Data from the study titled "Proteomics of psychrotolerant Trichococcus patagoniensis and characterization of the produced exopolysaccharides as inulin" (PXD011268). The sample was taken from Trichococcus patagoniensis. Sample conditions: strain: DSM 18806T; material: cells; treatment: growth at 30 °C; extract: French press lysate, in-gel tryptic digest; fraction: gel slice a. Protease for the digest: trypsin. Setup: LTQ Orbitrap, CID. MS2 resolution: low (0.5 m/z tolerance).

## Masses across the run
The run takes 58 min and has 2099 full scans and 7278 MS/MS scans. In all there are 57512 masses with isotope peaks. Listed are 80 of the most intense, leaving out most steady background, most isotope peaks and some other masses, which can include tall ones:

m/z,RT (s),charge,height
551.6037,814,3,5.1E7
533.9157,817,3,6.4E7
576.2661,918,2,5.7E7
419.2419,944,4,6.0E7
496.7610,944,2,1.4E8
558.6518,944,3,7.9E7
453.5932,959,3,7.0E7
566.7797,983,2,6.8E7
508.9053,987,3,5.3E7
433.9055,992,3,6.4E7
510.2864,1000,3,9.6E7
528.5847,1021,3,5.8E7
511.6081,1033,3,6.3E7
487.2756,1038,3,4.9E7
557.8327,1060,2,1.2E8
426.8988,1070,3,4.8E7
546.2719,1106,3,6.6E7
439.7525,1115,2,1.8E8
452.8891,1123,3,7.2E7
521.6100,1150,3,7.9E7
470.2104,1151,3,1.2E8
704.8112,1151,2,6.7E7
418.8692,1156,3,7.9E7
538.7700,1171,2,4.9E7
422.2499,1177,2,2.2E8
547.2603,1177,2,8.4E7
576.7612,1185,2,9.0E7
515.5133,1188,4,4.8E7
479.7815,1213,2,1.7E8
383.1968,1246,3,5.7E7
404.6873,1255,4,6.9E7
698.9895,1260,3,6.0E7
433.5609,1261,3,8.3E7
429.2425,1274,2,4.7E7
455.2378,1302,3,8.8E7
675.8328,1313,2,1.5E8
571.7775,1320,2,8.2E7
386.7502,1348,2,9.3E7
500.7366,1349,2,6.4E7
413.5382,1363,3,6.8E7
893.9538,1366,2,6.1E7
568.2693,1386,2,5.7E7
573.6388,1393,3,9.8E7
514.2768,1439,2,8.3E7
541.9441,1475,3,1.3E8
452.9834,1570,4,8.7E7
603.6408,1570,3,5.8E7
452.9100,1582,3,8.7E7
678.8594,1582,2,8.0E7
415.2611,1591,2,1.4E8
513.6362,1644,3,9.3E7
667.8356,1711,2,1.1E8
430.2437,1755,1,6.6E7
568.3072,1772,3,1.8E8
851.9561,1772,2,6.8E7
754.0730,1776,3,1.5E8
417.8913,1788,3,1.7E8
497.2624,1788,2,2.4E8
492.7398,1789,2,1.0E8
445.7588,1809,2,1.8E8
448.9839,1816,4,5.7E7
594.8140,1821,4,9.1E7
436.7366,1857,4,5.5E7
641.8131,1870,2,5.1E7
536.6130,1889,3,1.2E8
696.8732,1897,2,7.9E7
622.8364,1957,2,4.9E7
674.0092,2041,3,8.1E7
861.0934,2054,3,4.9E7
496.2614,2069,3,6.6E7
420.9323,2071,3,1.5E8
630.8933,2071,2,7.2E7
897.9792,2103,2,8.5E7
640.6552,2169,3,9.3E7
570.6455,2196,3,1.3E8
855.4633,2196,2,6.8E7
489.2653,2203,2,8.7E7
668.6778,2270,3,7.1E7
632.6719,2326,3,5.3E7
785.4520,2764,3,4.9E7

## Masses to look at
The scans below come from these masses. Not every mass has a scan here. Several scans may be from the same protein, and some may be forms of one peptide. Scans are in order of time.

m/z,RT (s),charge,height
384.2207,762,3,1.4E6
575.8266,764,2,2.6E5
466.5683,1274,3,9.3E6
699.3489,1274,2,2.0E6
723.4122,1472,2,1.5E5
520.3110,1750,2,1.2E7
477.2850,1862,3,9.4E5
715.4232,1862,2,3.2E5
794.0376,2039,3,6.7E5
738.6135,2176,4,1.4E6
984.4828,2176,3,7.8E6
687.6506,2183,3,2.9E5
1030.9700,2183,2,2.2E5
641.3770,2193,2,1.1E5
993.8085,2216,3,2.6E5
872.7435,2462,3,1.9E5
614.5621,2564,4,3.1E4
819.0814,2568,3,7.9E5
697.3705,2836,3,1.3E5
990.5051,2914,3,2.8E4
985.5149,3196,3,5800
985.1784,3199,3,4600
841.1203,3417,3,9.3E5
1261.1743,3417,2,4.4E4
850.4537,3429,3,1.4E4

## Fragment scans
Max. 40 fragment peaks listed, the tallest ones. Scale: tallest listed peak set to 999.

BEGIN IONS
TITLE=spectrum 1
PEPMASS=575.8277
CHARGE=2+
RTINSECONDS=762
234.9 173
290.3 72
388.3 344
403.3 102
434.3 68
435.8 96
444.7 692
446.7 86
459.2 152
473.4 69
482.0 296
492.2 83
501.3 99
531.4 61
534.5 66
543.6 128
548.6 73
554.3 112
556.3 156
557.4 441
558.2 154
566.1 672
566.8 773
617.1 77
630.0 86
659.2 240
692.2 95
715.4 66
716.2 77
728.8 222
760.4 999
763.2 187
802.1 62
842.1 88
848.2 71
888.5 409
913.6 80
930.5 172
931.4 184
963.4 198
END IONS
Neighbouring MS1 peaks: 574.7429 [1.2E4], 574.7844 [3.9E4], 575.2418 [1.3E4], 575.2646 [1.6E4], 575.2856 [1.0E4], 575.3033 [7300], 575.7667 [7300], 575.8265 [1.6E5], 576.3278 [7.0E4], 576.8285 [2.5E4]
Annotation: 290.3: b5 2+, 388.3: y4, 435.8: y9-H2O 2+, 444.7: y9 2+, 459.2: y5, 492.2: b4, 554.3: y6-H2O, 566.8: precursor-H2O 2+, 659.2: y7, 692.2: b6, 760.4: y8, 763.2: b7, 888.5: y9
Peptide: YVKTSLAPGSK (prob. 99%)
Protein: Aconitate hydratase (C8U37_101223, A0A2T5IRD3)

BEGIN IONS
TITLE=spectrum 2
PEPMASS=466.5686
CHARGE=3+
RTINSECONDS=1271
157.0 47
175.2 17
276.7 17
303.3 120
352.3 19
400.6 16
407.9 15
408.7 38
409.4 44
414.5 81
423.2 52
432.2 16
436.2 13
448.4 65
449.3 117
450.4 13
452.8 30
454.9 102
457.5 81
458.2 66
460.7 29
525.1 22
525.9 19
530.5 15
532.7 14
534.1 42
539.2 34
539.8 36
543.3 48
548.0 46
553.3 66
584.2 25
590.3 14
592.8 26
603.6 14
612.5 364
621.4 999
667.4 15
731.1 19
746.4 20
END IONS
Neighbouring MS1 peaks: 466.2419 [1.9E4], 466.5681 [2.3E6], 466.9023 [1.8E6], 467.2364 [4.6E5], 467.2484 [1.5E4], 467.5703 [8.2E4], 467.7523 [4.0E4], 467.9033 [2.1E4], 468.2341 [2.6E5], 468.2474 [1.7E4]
Annotation: 303.3: y3, 414.5: b8-H2O 2+ or y11 3+, 423.2: b8 2+, 449.3: y4-NH3, 450.4: y4-NH3 M+1, 457.5: b9-H2O 2+, 460.7: precursor-H2O 3+, 543.3: y9 2+, 553.3: y5, 584.2: b6, 592.8: y10 2+, 612.5: b12 2+, 621.4: y11 2+
Peptide: GVGVRDFNSYGAR (prob. 99%)
Protein: Aconitate hydratase (C8U37_101223, A0A2T5IRD3)

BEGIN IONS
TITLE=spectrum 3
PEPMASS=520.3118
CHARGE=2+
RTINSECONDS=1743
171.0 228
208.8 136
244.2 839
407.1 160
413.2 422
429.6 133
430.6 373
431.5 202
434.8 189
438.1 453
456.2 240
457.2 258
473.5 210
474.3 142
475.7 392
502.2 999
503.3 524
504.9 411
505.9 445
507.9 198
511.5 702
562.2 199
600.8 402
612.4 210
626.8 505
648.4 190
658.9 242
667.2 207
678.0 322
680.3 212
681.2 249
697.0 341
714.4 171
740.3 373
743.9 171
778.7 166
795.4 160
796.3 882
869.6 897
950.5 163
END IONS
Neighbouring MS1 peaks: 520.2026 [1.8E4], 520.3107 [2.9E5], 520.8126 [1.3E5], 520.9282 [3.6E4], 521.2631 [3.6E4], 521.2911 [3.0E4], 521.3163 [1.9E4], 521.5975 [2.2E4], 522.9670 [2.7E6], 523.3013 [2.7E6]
Annotation: 171.0: b2, 244.2: y2, 413.2: b4, 457.2: y4, 511.5: precursor-H2O 2+, 680.3: b7-NH3, 740.3: y7, 796.3: b8, 869.6: y8, 950.5: y9-H2O
Peptide: AVELGLNVPK (prob. 99%)
Protein: Aconitate hydratase (C8U37_101223, A0A2T5IRD3)

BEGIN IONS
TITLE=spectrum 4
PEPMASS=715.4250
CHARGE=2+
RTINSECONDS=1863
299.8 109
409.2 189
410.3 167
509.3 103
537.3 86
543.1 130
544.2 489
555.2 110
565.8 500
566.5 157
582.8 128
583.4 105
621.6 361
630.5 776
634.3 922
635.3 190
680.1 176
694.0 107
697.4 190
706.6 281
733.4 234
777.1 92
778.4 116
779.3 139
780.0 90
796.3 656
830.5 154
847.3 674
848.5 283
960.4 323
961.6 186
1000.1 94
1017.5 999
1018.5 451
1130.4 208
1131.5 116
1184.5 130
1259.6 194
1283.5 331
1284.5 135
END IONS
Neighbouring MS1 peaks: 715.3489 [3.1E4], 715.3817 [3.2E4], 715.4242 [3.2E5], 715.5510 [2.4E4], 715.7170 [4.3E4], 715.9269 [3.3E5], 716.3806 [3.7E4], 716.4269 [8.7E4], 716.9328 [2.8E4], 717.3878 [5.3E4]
Compared with scan 3, the neutral mass is about 390.23 Da heavier. Shared peaks include scan 3's b8. Shifted by that mass: that scan's y2 to 634.3 (y5 here), y4 to 847.3 (y7 here), y7 to 1130.4 (y10 here), y8 to 1259.6 (y11 here).
Annotation: 409.2: y3, 509.3: y9 2+, 537.3: y4, 555.2: a6, 565.8: y10 2+, 630.5: y11 2+, 634.3: y5, 635.3: y5 M+1, 680.1: y12 2+ or b7-NH3, 697.4: b7, 706.6: precursor-H2O 2+, 733.4: y6, 778.4: b8-H2O, 779.3: b8-NH3, 796.3: b8, 847.3: y7, 848.5: y7 M+1, 960.4: y8, 961.6: y8 M+1, 1017.5: y9, 1018.5: y9 M+1, 1130.4: y10, 1131.5: y10 M+1, 1184.5: b11, 1259.6: y11, 1283.5: b12, 1284.5: b12 M+1
Peptide: AVELGLNVPKYVK (prob. 99%)
Protein: Aconitate hydratase (C8U37_101223, A0A2T5IRD3)

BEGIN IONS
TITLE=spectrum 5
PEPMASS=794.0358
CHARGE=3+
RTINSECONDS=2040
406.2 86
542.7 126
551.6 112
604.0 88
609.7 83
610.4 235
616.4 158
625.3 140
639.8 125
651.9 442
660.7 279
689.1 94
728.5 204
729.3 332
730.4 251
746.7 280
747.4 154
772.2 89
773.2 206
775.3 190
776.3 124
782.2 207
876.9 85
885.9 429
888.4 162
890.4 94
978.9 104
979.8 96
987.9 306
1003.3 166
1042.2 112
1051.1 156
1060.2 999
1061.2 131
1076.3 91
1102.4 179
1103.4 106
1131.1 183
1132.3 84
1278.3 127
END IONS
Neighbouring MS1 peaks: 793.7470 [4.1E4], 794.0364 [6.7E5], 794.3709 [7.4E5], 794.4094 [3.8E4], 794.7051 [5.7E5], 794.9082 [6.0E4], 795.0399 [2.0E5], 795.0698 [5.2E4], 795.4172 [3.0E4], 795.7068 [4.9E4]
Annotation: 406.2: y4, 551.6: b10 2+, 610.4: y6, 616.4: b11-H2O 2+, 625.3: b11 2+, 639.8: y12 2+, 651.9: b12-H2O 2+, 660.7: b12 2+, 689.1: b13 2+, 746.7: b14 2+, 773.2: y7, 876.9: b16-H2O 2+, 885.9: b16 2+, 888.4: y8, 890.4: b8, 978.9: b18-H2O 2+, 987.9: b18 2+, 1003.3: y9, 1042.2: y10-H2O, 1051.1: b20-H2O 2+, 1060.2: y10, 1061.2: y10 M+1, 1102.4: b10, 1278.3: y12
Peptide: YRQNGTGLVIFAGDDYGM[Oxidation]GSSR (prob. 90%)
Protein: Aconitate hydratase (C8U37_101223, A0A2T5IRD3)

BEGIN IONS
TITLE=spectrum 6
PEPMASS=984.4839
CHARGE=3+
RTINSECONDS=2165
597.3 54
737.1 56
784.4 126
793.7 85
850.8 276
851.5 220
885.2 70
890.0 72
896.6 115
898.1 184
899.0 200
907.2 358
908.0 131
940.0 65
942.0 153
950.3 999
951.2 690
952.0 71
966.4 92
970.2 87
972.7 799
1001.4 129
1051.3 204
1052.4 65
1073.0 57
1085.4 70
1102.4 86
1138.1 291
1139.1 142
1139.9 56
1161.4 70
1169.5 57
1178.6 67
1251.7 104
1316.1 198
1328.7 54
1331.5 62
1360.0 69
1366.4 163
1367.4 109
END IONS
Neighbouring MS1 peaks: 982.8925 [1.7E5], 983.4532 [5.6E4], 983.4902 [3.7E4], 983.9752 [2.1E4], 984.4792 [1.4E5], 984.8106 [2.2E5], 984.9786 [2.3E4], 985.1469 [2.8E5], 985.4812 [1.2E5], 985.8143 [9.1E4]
Annotation: 597.3: y5, 784.4: b16-H2O 2+ or y15 2+, 793.7: b16 2+, 850.8: b17 2+, 896.6: y18 2+, 907.2: b18 2+, 940.0: y19 2+, 942.0: b19-H2O 2+, 950.3: y9, 951.2: y9 M+1, 1001.4: b20 2+, 1051.3: y10, 1052.4: y10 M+1, 1085.4: b22 2+, 1138.1: y11, 1139.1: y11 M+1, 1251.7: y12, 1316.1: b26 2+, 1366.4: y13, 1367.4: y13 M+1
Peptide: FGDSVTTDHISPAGSIDISTPAGQYLSSK (prob. 99%)
Protein: Aconitate hydratase (C8U37_101223, A0A2T5IRD3)

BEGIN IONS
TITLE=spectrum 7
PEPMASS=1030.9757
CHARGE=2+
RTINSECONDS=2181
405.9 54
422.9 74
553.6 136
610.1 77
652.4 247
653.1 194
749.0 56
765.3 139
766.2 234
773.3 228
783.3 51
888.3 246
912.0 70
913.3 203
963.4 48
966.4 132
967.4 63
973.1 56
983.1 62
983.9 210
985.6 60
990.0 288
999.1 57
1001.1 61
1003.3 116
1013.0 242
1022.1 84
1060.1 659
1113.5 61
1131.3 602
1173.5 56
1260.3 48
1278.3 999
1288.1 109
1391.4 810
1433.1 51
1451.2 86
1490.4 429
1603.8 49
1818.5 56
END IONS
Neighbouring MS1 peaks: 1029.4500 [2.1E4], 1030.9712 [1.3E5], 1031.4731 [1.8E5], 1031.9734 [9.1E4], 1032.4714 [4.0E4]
Against scan 5, the neutral mass is about 319.15 Da lighter. Recurring here: that scan's y4, y6, y7, y8, y9, y10 and y12. Moved by the same mass: that scan's b10 to 783.3 (b8 here).
Annotation: 405.9: y4, 610.1: y6, 652.4: b7-H2O, 653.1: b7-NH3, 765.3: b8-H2O, 766.2: b8-NH3, 773.3: y7, 783.3: b8, 888.3: y8, 913.3: b9-NH3, 1003.3: y9, 1022.1: precursor-H2O 2+, 1060.1: y10, 1113.5: y11-H2O, 1131.3: y11, 1173.5: b12, 1260.3: y12-H2O, 1278.3: y12, 1391.4: y13, 1490.4: y14, 1603.8: y15, 1818.5: y18
Peptide: QNGTGLVIFAGDDYGM[Oxidation]GSSR (prob. 99%)
Protein: Aconitate hydratase (C8U37_101223, A0A2T5IRD3)

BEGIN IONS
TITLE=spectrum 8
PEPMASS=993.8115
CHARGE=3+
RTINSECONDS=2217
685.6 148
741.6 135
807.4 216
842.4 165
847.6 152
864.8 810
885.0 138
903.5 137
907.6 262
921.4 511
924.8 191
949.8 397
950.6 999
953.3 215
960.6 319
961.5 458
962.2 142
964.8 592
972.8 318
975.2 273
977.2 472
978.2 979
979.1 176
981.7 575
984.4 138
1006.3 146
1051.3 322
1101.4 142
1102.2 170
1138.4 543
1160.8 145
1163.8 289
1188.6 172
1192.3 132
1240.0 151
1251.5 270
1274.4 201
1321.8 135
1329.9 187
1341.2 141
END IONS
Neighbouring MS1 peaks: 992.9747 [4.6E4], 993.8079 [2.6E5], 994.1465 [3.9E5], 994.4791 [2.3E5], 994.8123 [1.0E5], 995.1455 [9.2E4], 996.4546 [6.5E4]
Annotation: 807.4: b16 2+, 864.8: b17 2+, 921.4: b18 2+, 950.6: y9, 964.8: b19 2+, 1006.3: b20-H2O 2+, 1051.3: y10, 1101.4: b10, 1138.4: y11, 1188.6: b11, 1192.3: b24 2+, 1251.5: y12, 1329.9: b26 2+
Peptide: FGDS[Formyl]VTTDHISPAGSIDISTPAGQYLSSK (prob. 10%); or FGDSVTTDHIS[Formyl]PAGSIDISTPAGQYLSSK (prob. 10%); or FGDSVTT[Formyl]DHISPAGSIDISTPAGQYLSSK (prob. 5%); or FGDSVT[Formyl]TDHISPAGSIDISTPAGQYLSSK (prob. 5%)
Protein: Aconitate hydratase (C8U37_101223, A0A2T5IRD3), if the peptide is right

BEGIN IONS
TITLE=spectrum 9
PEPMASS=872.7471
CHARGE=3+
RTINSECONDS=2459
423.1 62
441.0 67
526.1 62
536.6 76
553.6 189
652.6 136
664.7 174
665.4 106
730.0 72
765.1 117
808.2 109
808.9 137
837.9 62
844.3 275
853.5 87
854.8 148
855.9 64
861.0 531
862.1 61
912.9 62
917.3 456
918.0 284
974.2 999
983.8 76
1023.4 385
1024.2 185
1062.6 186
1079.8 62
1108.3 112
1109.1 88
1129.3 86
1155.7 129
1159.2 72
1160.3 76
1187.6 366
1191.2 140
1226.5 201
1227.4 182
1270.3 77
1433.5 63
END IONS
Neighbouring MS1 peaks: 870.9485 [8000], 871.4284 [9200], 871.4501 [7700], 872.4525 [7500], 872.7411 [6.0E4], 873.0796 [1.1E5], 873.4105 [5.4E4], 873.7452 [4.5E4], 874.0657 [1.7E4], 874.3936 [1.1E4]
Annotation: 441.0: b5-NH3, 664.7: y12 2+, 808.2: y15 2+, 844.3: y16 2+, 917.3: y17 2+, 974.2: y18 2+, 1023.4: y19 2+, 1062.6: b21-H2O 2+, 1108.3: y10 or y21 2+, 1155.7: b22-H2O 2+ or b12-H2O, 1159.2: y22 2+, 1187.6: y23 2+, 1191.2: b23-H2O 2+, 1226.5: b24-H2O 2+
Peptide: QNGTGLVIFAGDDYGMGSSRDWAAK (prob. 90%)
Protein: Aconitate hydratase (C8U37_101223, A0A2T5IRD3)

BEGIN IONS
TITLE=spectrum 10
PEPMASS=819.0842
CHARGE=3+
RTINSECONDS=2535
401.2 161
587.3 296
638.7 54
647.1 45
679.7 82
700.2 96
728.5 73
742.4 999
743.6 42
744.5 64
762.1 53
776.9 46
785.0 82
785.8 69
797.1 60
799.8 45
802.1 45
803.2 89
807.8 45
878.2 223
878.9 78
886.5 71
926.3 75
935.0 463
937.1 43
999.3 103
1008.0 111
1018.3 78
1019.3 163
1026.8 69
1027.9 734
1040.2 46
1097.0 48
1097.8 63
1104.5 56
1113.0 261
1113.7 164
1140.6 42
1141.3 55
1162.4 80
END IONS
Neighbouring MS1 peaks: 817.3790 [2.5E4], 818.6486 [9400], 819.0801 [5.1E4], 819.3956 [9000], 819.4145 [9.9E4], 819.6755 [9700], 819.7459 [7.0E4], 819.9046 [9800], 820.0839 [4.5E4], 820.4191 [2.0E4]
Annotation: 401.2: y3, 587.3: y4, 679.7: y11 2+, 700.2: y5, 742.4: y20 3+, 878.2: b17 2+, 886.5: y7, 935.0: b18 2+, 999.3: y8 or y18-H2O 2+, 1008.0: y18 2+, 1019.3: b19-H2O 2+, 1027.9: b19 2+, 1113.0: y20 2+, 1141.3: b21 2+, 1162.4: y9
Peptide: TEPIGNGKDGQPVYLADLWPER (prob. 99%)
Protein: Aconitate hydratase (C8U37_101223, A0A2T5IRD3)

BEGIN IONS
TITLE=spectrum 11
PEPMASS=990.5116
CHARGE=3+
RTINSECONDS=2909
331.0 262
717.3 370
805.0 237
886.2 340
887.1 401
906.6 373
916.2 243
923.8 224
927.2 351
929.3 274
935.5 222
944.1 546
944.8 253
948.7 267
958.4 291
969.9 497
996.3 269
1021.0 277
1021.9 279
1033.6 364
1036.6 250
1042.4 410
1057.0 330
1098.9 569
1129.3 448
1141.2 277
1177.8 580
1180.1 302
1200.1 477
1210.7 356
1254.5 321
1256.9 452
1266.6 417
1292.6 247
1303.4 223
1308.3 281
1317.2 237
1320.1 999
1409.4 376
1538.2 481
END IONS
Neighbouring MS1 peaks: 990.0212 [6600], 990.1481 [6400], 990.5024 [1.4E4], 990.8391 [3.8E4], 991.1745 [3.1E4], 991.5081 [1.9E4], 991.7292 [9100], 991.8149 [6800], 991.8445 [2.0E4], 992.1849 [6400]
Annotation: 331.0: y3, 886.2: b18-H2O 2+, 1021.9: y19 2+, 1129.3: y21 2+, 1254.5: b25-H2O 2+, 1256.9: y24 2+, 1292.6: y25 2+, 1320.1: b26 2+
Peptide: TGDIAIAAITSC[Carbamidomethyl]TNTSNPYVM[Oxidation]LSAGLLAK (prob. 60%)
Protein: Aconitate hydratase (C8U37_101223, A0A2T5IRD3), if the peptide is right

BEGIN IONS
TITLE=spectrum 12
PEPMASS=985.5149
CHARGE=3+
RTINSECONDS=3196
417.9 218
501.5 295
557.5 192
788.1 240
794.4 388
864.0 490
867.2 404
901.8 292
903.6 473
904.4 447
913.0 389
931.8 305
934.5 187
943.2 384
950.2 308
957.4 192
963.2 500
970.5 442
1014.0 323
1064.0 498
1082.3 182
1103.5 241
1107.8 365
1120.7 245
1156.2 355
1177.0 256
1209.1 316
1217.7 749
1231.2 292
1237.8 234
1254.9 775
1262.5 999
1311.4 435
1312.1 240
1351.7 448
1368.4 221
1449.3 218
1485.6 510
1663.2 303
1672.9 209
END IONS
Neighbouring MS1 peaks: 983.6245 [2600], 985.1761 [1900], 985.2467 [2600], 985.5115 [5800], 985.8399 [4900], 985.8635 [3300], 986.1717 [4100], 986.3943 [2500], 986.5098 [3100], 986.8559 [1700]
Annotation: 501.5: y5, 903.6: y9, 970.5: y18 2+, 1014.0: y19 2+, 1262.5: y12, 1312.1: b26 2+
Peptide: TGDIAIAAITSC[Carbamidomethyl]TNTSNPYVMLSAGLLAK selected as M+1 (prob. 90%)
Protein: Aconitate hydratase (C8U37_101223, A0A2T5IRD3)

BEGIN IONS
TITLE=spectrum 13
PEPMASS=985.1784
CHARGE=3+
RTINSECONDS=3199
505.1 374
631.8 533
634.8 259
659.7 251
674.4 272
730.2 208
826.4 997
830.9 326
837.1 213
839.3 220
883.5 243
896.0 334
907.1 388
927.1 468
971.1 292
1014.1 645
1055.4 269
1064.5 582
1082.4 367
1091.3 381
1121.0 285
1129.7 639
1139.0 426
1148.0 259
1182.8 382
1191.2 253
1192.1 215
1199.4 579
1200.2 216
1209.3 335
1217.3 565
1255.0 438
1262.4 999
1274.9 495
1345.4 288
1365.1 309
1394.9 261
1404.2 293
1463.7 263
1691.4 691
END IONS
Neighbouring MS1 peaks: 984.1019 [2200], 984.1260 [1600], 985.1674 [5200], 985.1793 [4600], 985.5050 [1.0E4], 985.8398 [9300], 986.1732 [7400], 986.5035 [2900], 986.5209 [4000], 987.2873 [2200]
Annotation: 631.8: y12 2+, 826.4: b9, 837.1: b17-H2O 2+, 927.1: b10, 1014.1: b11 or y19 2+, 1055.4: y20-H2O 2+, 1064.5: y20 2+, 1082.4: b21-H2O 2+, 1091.3: b21 2+, 1121.0: y21 2+, 1139.0: b22-H2O 2+, 1148.0: b22 2+, 1191.2: b23 2+, 1262.4: y12, 1394.9: b28-H2O 2+, 1404.2: b28 2+, 1463.7: y14, 1691.4: b17
Peptide: TGDIAIAAITSC[Carbamidomethyl]TNTSNPYVMLSAGLLAK (prob. 90%)
Protein: Aconitate hydratase (C8U37_101223, A0A2T5IRD3)

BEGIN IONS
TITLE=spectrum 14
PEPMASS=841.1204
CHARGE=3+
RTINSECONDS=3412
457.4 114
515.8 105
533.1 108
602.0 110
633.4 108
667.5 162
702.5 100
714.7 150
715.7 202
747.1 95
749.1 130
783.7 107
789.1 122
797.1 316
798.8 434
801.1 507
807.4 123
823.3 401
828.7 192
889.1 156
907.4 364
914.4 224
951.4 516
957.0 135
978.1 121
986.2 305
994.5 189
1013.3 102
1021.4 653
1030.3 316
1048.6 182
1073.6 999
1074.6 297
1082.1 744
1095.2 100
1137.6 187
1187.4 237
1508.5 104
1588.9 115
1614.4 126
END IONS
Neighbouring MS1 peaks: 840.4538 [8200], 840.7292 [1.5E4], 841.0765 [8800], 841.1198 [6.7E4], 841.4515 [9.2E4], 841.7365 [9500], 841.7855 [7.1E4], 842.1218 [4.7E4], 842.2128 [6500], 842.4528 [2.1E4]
Annotation: 533.1: b5, 715.7: b14 2+, 789.1: y15-H2O 2+, 798.8: b16-H2O 2+, 907.4: y8, 951.4: y18 2+, 986.2: y19-H2O 2+, 1030.3: y20 2+, 1073.6: y10-H2O or b21 2+
Peptide: ANYLASPPLVVAYALAGTM[Oxidation]NIDLK (prob. 90%)
Protein: Aconitate hydratase (C8U37_101223, A0A2T5IRD3)

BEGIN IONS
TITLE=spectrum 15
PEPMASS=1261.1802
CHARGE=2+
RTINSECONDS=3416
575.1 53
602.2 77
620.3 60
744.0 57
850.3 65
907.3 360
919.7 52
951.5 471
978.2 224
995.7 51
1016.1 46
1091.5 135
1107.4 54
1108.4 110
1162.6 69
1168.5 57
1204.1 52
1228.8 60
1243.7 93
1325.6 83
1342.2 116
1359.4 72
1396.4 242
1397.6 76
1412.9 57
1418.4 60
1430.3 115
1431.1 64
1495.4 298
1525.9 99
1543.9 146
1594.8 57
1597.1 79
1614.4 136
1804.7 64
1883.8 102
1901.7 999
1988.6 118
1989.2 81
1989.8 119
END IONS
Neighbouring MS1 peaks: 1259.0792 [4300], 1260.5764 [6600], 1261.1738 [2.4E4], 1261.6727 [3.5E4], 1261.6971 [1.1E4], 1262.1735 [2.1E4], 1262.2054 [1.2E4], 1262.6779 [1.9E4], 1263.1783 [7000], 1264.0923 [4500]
Annotation: 620.3: b6, 850.3: y7, 907.3: y8, 951.5: y18 2+, 978.2: y9, 1091.5: y10, 1107.4: b11-H2O, 1108.4: b11-NH3, 1162.6: y11, 1325.6: y12, 1359.4: b13, 1396.4: y13, 1397.6: y13 M+1, 1430.3: b14, 1495.4: y14, 1525.9: b15-H2O, 1543.9: b15, 1594.8: y15, 1614.4: b16, 1804.7: y17, 1883.8: y18-H2O, 1901.7: y18, 1988.6: y19
Peptide: ANYLASPPLVVAYALAGTM[Oxidation]NIDLK (prob. 99%)
Protein: Aconitate hydratase (C8U37_101223, A0A2T5IRD3)

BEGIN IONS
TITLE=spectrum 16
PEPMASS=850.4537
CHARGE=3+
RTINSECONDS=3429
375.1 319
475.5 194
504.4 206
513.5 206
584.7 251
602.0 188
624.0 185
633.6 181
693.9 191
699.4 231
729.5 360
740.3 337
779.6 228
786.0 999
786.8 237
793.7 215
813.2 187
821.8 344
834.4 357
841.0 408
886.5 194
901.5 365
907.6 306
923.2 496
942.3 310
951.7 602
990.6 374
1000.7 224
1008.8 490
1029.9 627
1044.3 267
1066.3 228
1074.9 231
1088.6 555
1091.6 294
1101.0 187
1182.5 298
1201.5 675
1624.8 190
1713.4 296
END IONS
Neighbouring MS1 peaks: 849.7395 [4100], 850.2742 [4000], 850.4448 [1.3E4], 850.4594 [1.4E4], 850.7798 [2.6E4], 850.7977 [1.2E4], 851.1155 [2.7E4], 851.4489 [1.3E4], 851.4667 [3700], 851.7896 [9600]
Annotation: 375.1: y3, 786.8: b15 2+, 813.2: b16-H2O 2+, 821.8: b16 2+, 907.6: y8, 951.7: y18 2+, 1008.8: y19 2+, 1091.6: y10, 1101.0: y21 2+, 1182.5: y22 2+, 1624.8: b16-H2O
Peptide: ANYLAS[Formyl]PPLVVAYALAGTM[Oxidation]NIDLK (prob. 35%)
Protein: Aconitate hydratase (C8U37_101223, A0A2T5IRD3), if the peptide is right

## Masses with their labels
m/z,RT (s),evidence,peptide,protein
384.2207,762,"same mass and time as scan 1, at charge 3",YVKTSLAPGSK,Aconitate hydratase (A0A2T5IRD3)
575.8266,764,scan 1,YVKTSLAPGSK,Aconitate hydratase (A0A2T5IRD3)
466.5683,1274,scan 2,GVGVRDFNSYGAR,Aconitate hydratase (A0A2T5IRD3)
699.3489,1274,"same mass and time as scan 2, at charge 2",GVGVRDFNSYGAR,Aconitate hydratase (A0A2T5IRD3)
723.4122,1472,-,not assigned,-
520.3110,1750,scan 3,AVELGLNVPK,Aconitate hydratase (A0A2T5IRD3)
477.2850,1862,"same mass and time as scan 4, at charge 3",AVELGLNVPKYVK,Aconitate hydratase (A0A2T5IRD3)
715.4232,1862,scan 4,AVELGLNVPKYVK,Aconitate hydratase (A0A2T5IRD3)
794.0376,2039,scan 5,YRQNGTGLVIFAGDDYGM[Oxidation]GSSR,Aconitate hydratase (A0A2T5IRD3)
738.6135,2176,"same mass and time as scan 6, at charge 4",FGDSVTTDHISPAGSIDISTPAGQYLSSK,Aconitate hydratase (A0A2T5IRD3)
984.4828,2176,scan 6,FGDSVTTDHISPAGSIDISTPAGQYLSSK,Aconitate hydratase (A0A2T5IRD3)
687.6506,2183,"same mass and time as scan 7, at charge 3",QNGTGLVIFAGDDYGM[Oxidation]GSSR,Aconitate hydratase (A0A2T5IRD3)
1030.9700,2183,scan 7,QNGTGLVIFAGDDYGM[Oxidation]GSSR,Aconitate hydratase (A0A2T5IRD3)
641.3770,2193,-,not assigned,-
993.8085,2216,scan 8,FGDS[Formyl]VTTDHISPAGSIDISTPAGQYLSSK (only a guess),"Aconitate hydratase (A0A2T5IRD3), if the peptide is right"
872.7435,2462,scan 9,QNGTGLVIFAGDDYGMGSSRDWAAK,Aconitate hydratase (A0A2T5IRD3)
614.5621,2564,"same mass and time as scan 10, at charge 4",TEPIGNGKDGQPVYLADLWPER,Aconitate hydratase (A0A2T5IRD3)
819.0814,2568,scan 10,TEPIGNGKDGQPVYLADLWPER,Aconitate hydratase (A0A2T5IRD3)
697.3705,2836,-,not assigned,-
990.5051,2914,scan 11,TGDIAIAAITSC[Carbamidomethyl]TNTSNPYVM[Oxidation]LSAGLLAK (uncertain),"Aconitate hydratase (A0A2T5IRD3), if the peptide is right"
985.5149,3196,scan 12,TGDIAIAAITSC[Carbamidomethyl]TNTSNPYVMLSAGLLAK selected as M+1,Aconitate hydratase (A0A2T5IRD3)
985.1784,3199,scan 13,TGDIAIAAITSC[Carbamidomethyl]TNTSNPYVMLSAGLLAK,Aconitate hydratase (A0A2T5IRD3)
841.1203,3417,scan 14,ANYLASPPLVVAYALAGTM[Oxidation]NIDLK,Aconitate hydratase (A0A2T5IRD3)
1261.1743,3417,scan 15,ANYLASPPLVVAYALAGTM[Oxidation]NIDLK,Aconitate hydratase (A0A2T5IRD3)
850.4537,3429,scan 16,ANYLAS[Formyl]PPLVVAYALAGTM[Oxidation]NIDLK (only a guess),"Aconitate hydratase (A0A2T5IRD3), if the peptide is right"

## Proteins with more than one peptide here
- Scans 1, 2, 3, 4, 5, 6, 7, 9, 10, 12, 13, 14 and 15: 11 peptides of Aconitate hydratase (C8U37_101223, A0A2T5IRD3). These scans cover residues 432-460, 462-482, 554-599, 677-718 and 766-792 of its 903 residues. Scans 8, 11 and 16 may belong here too.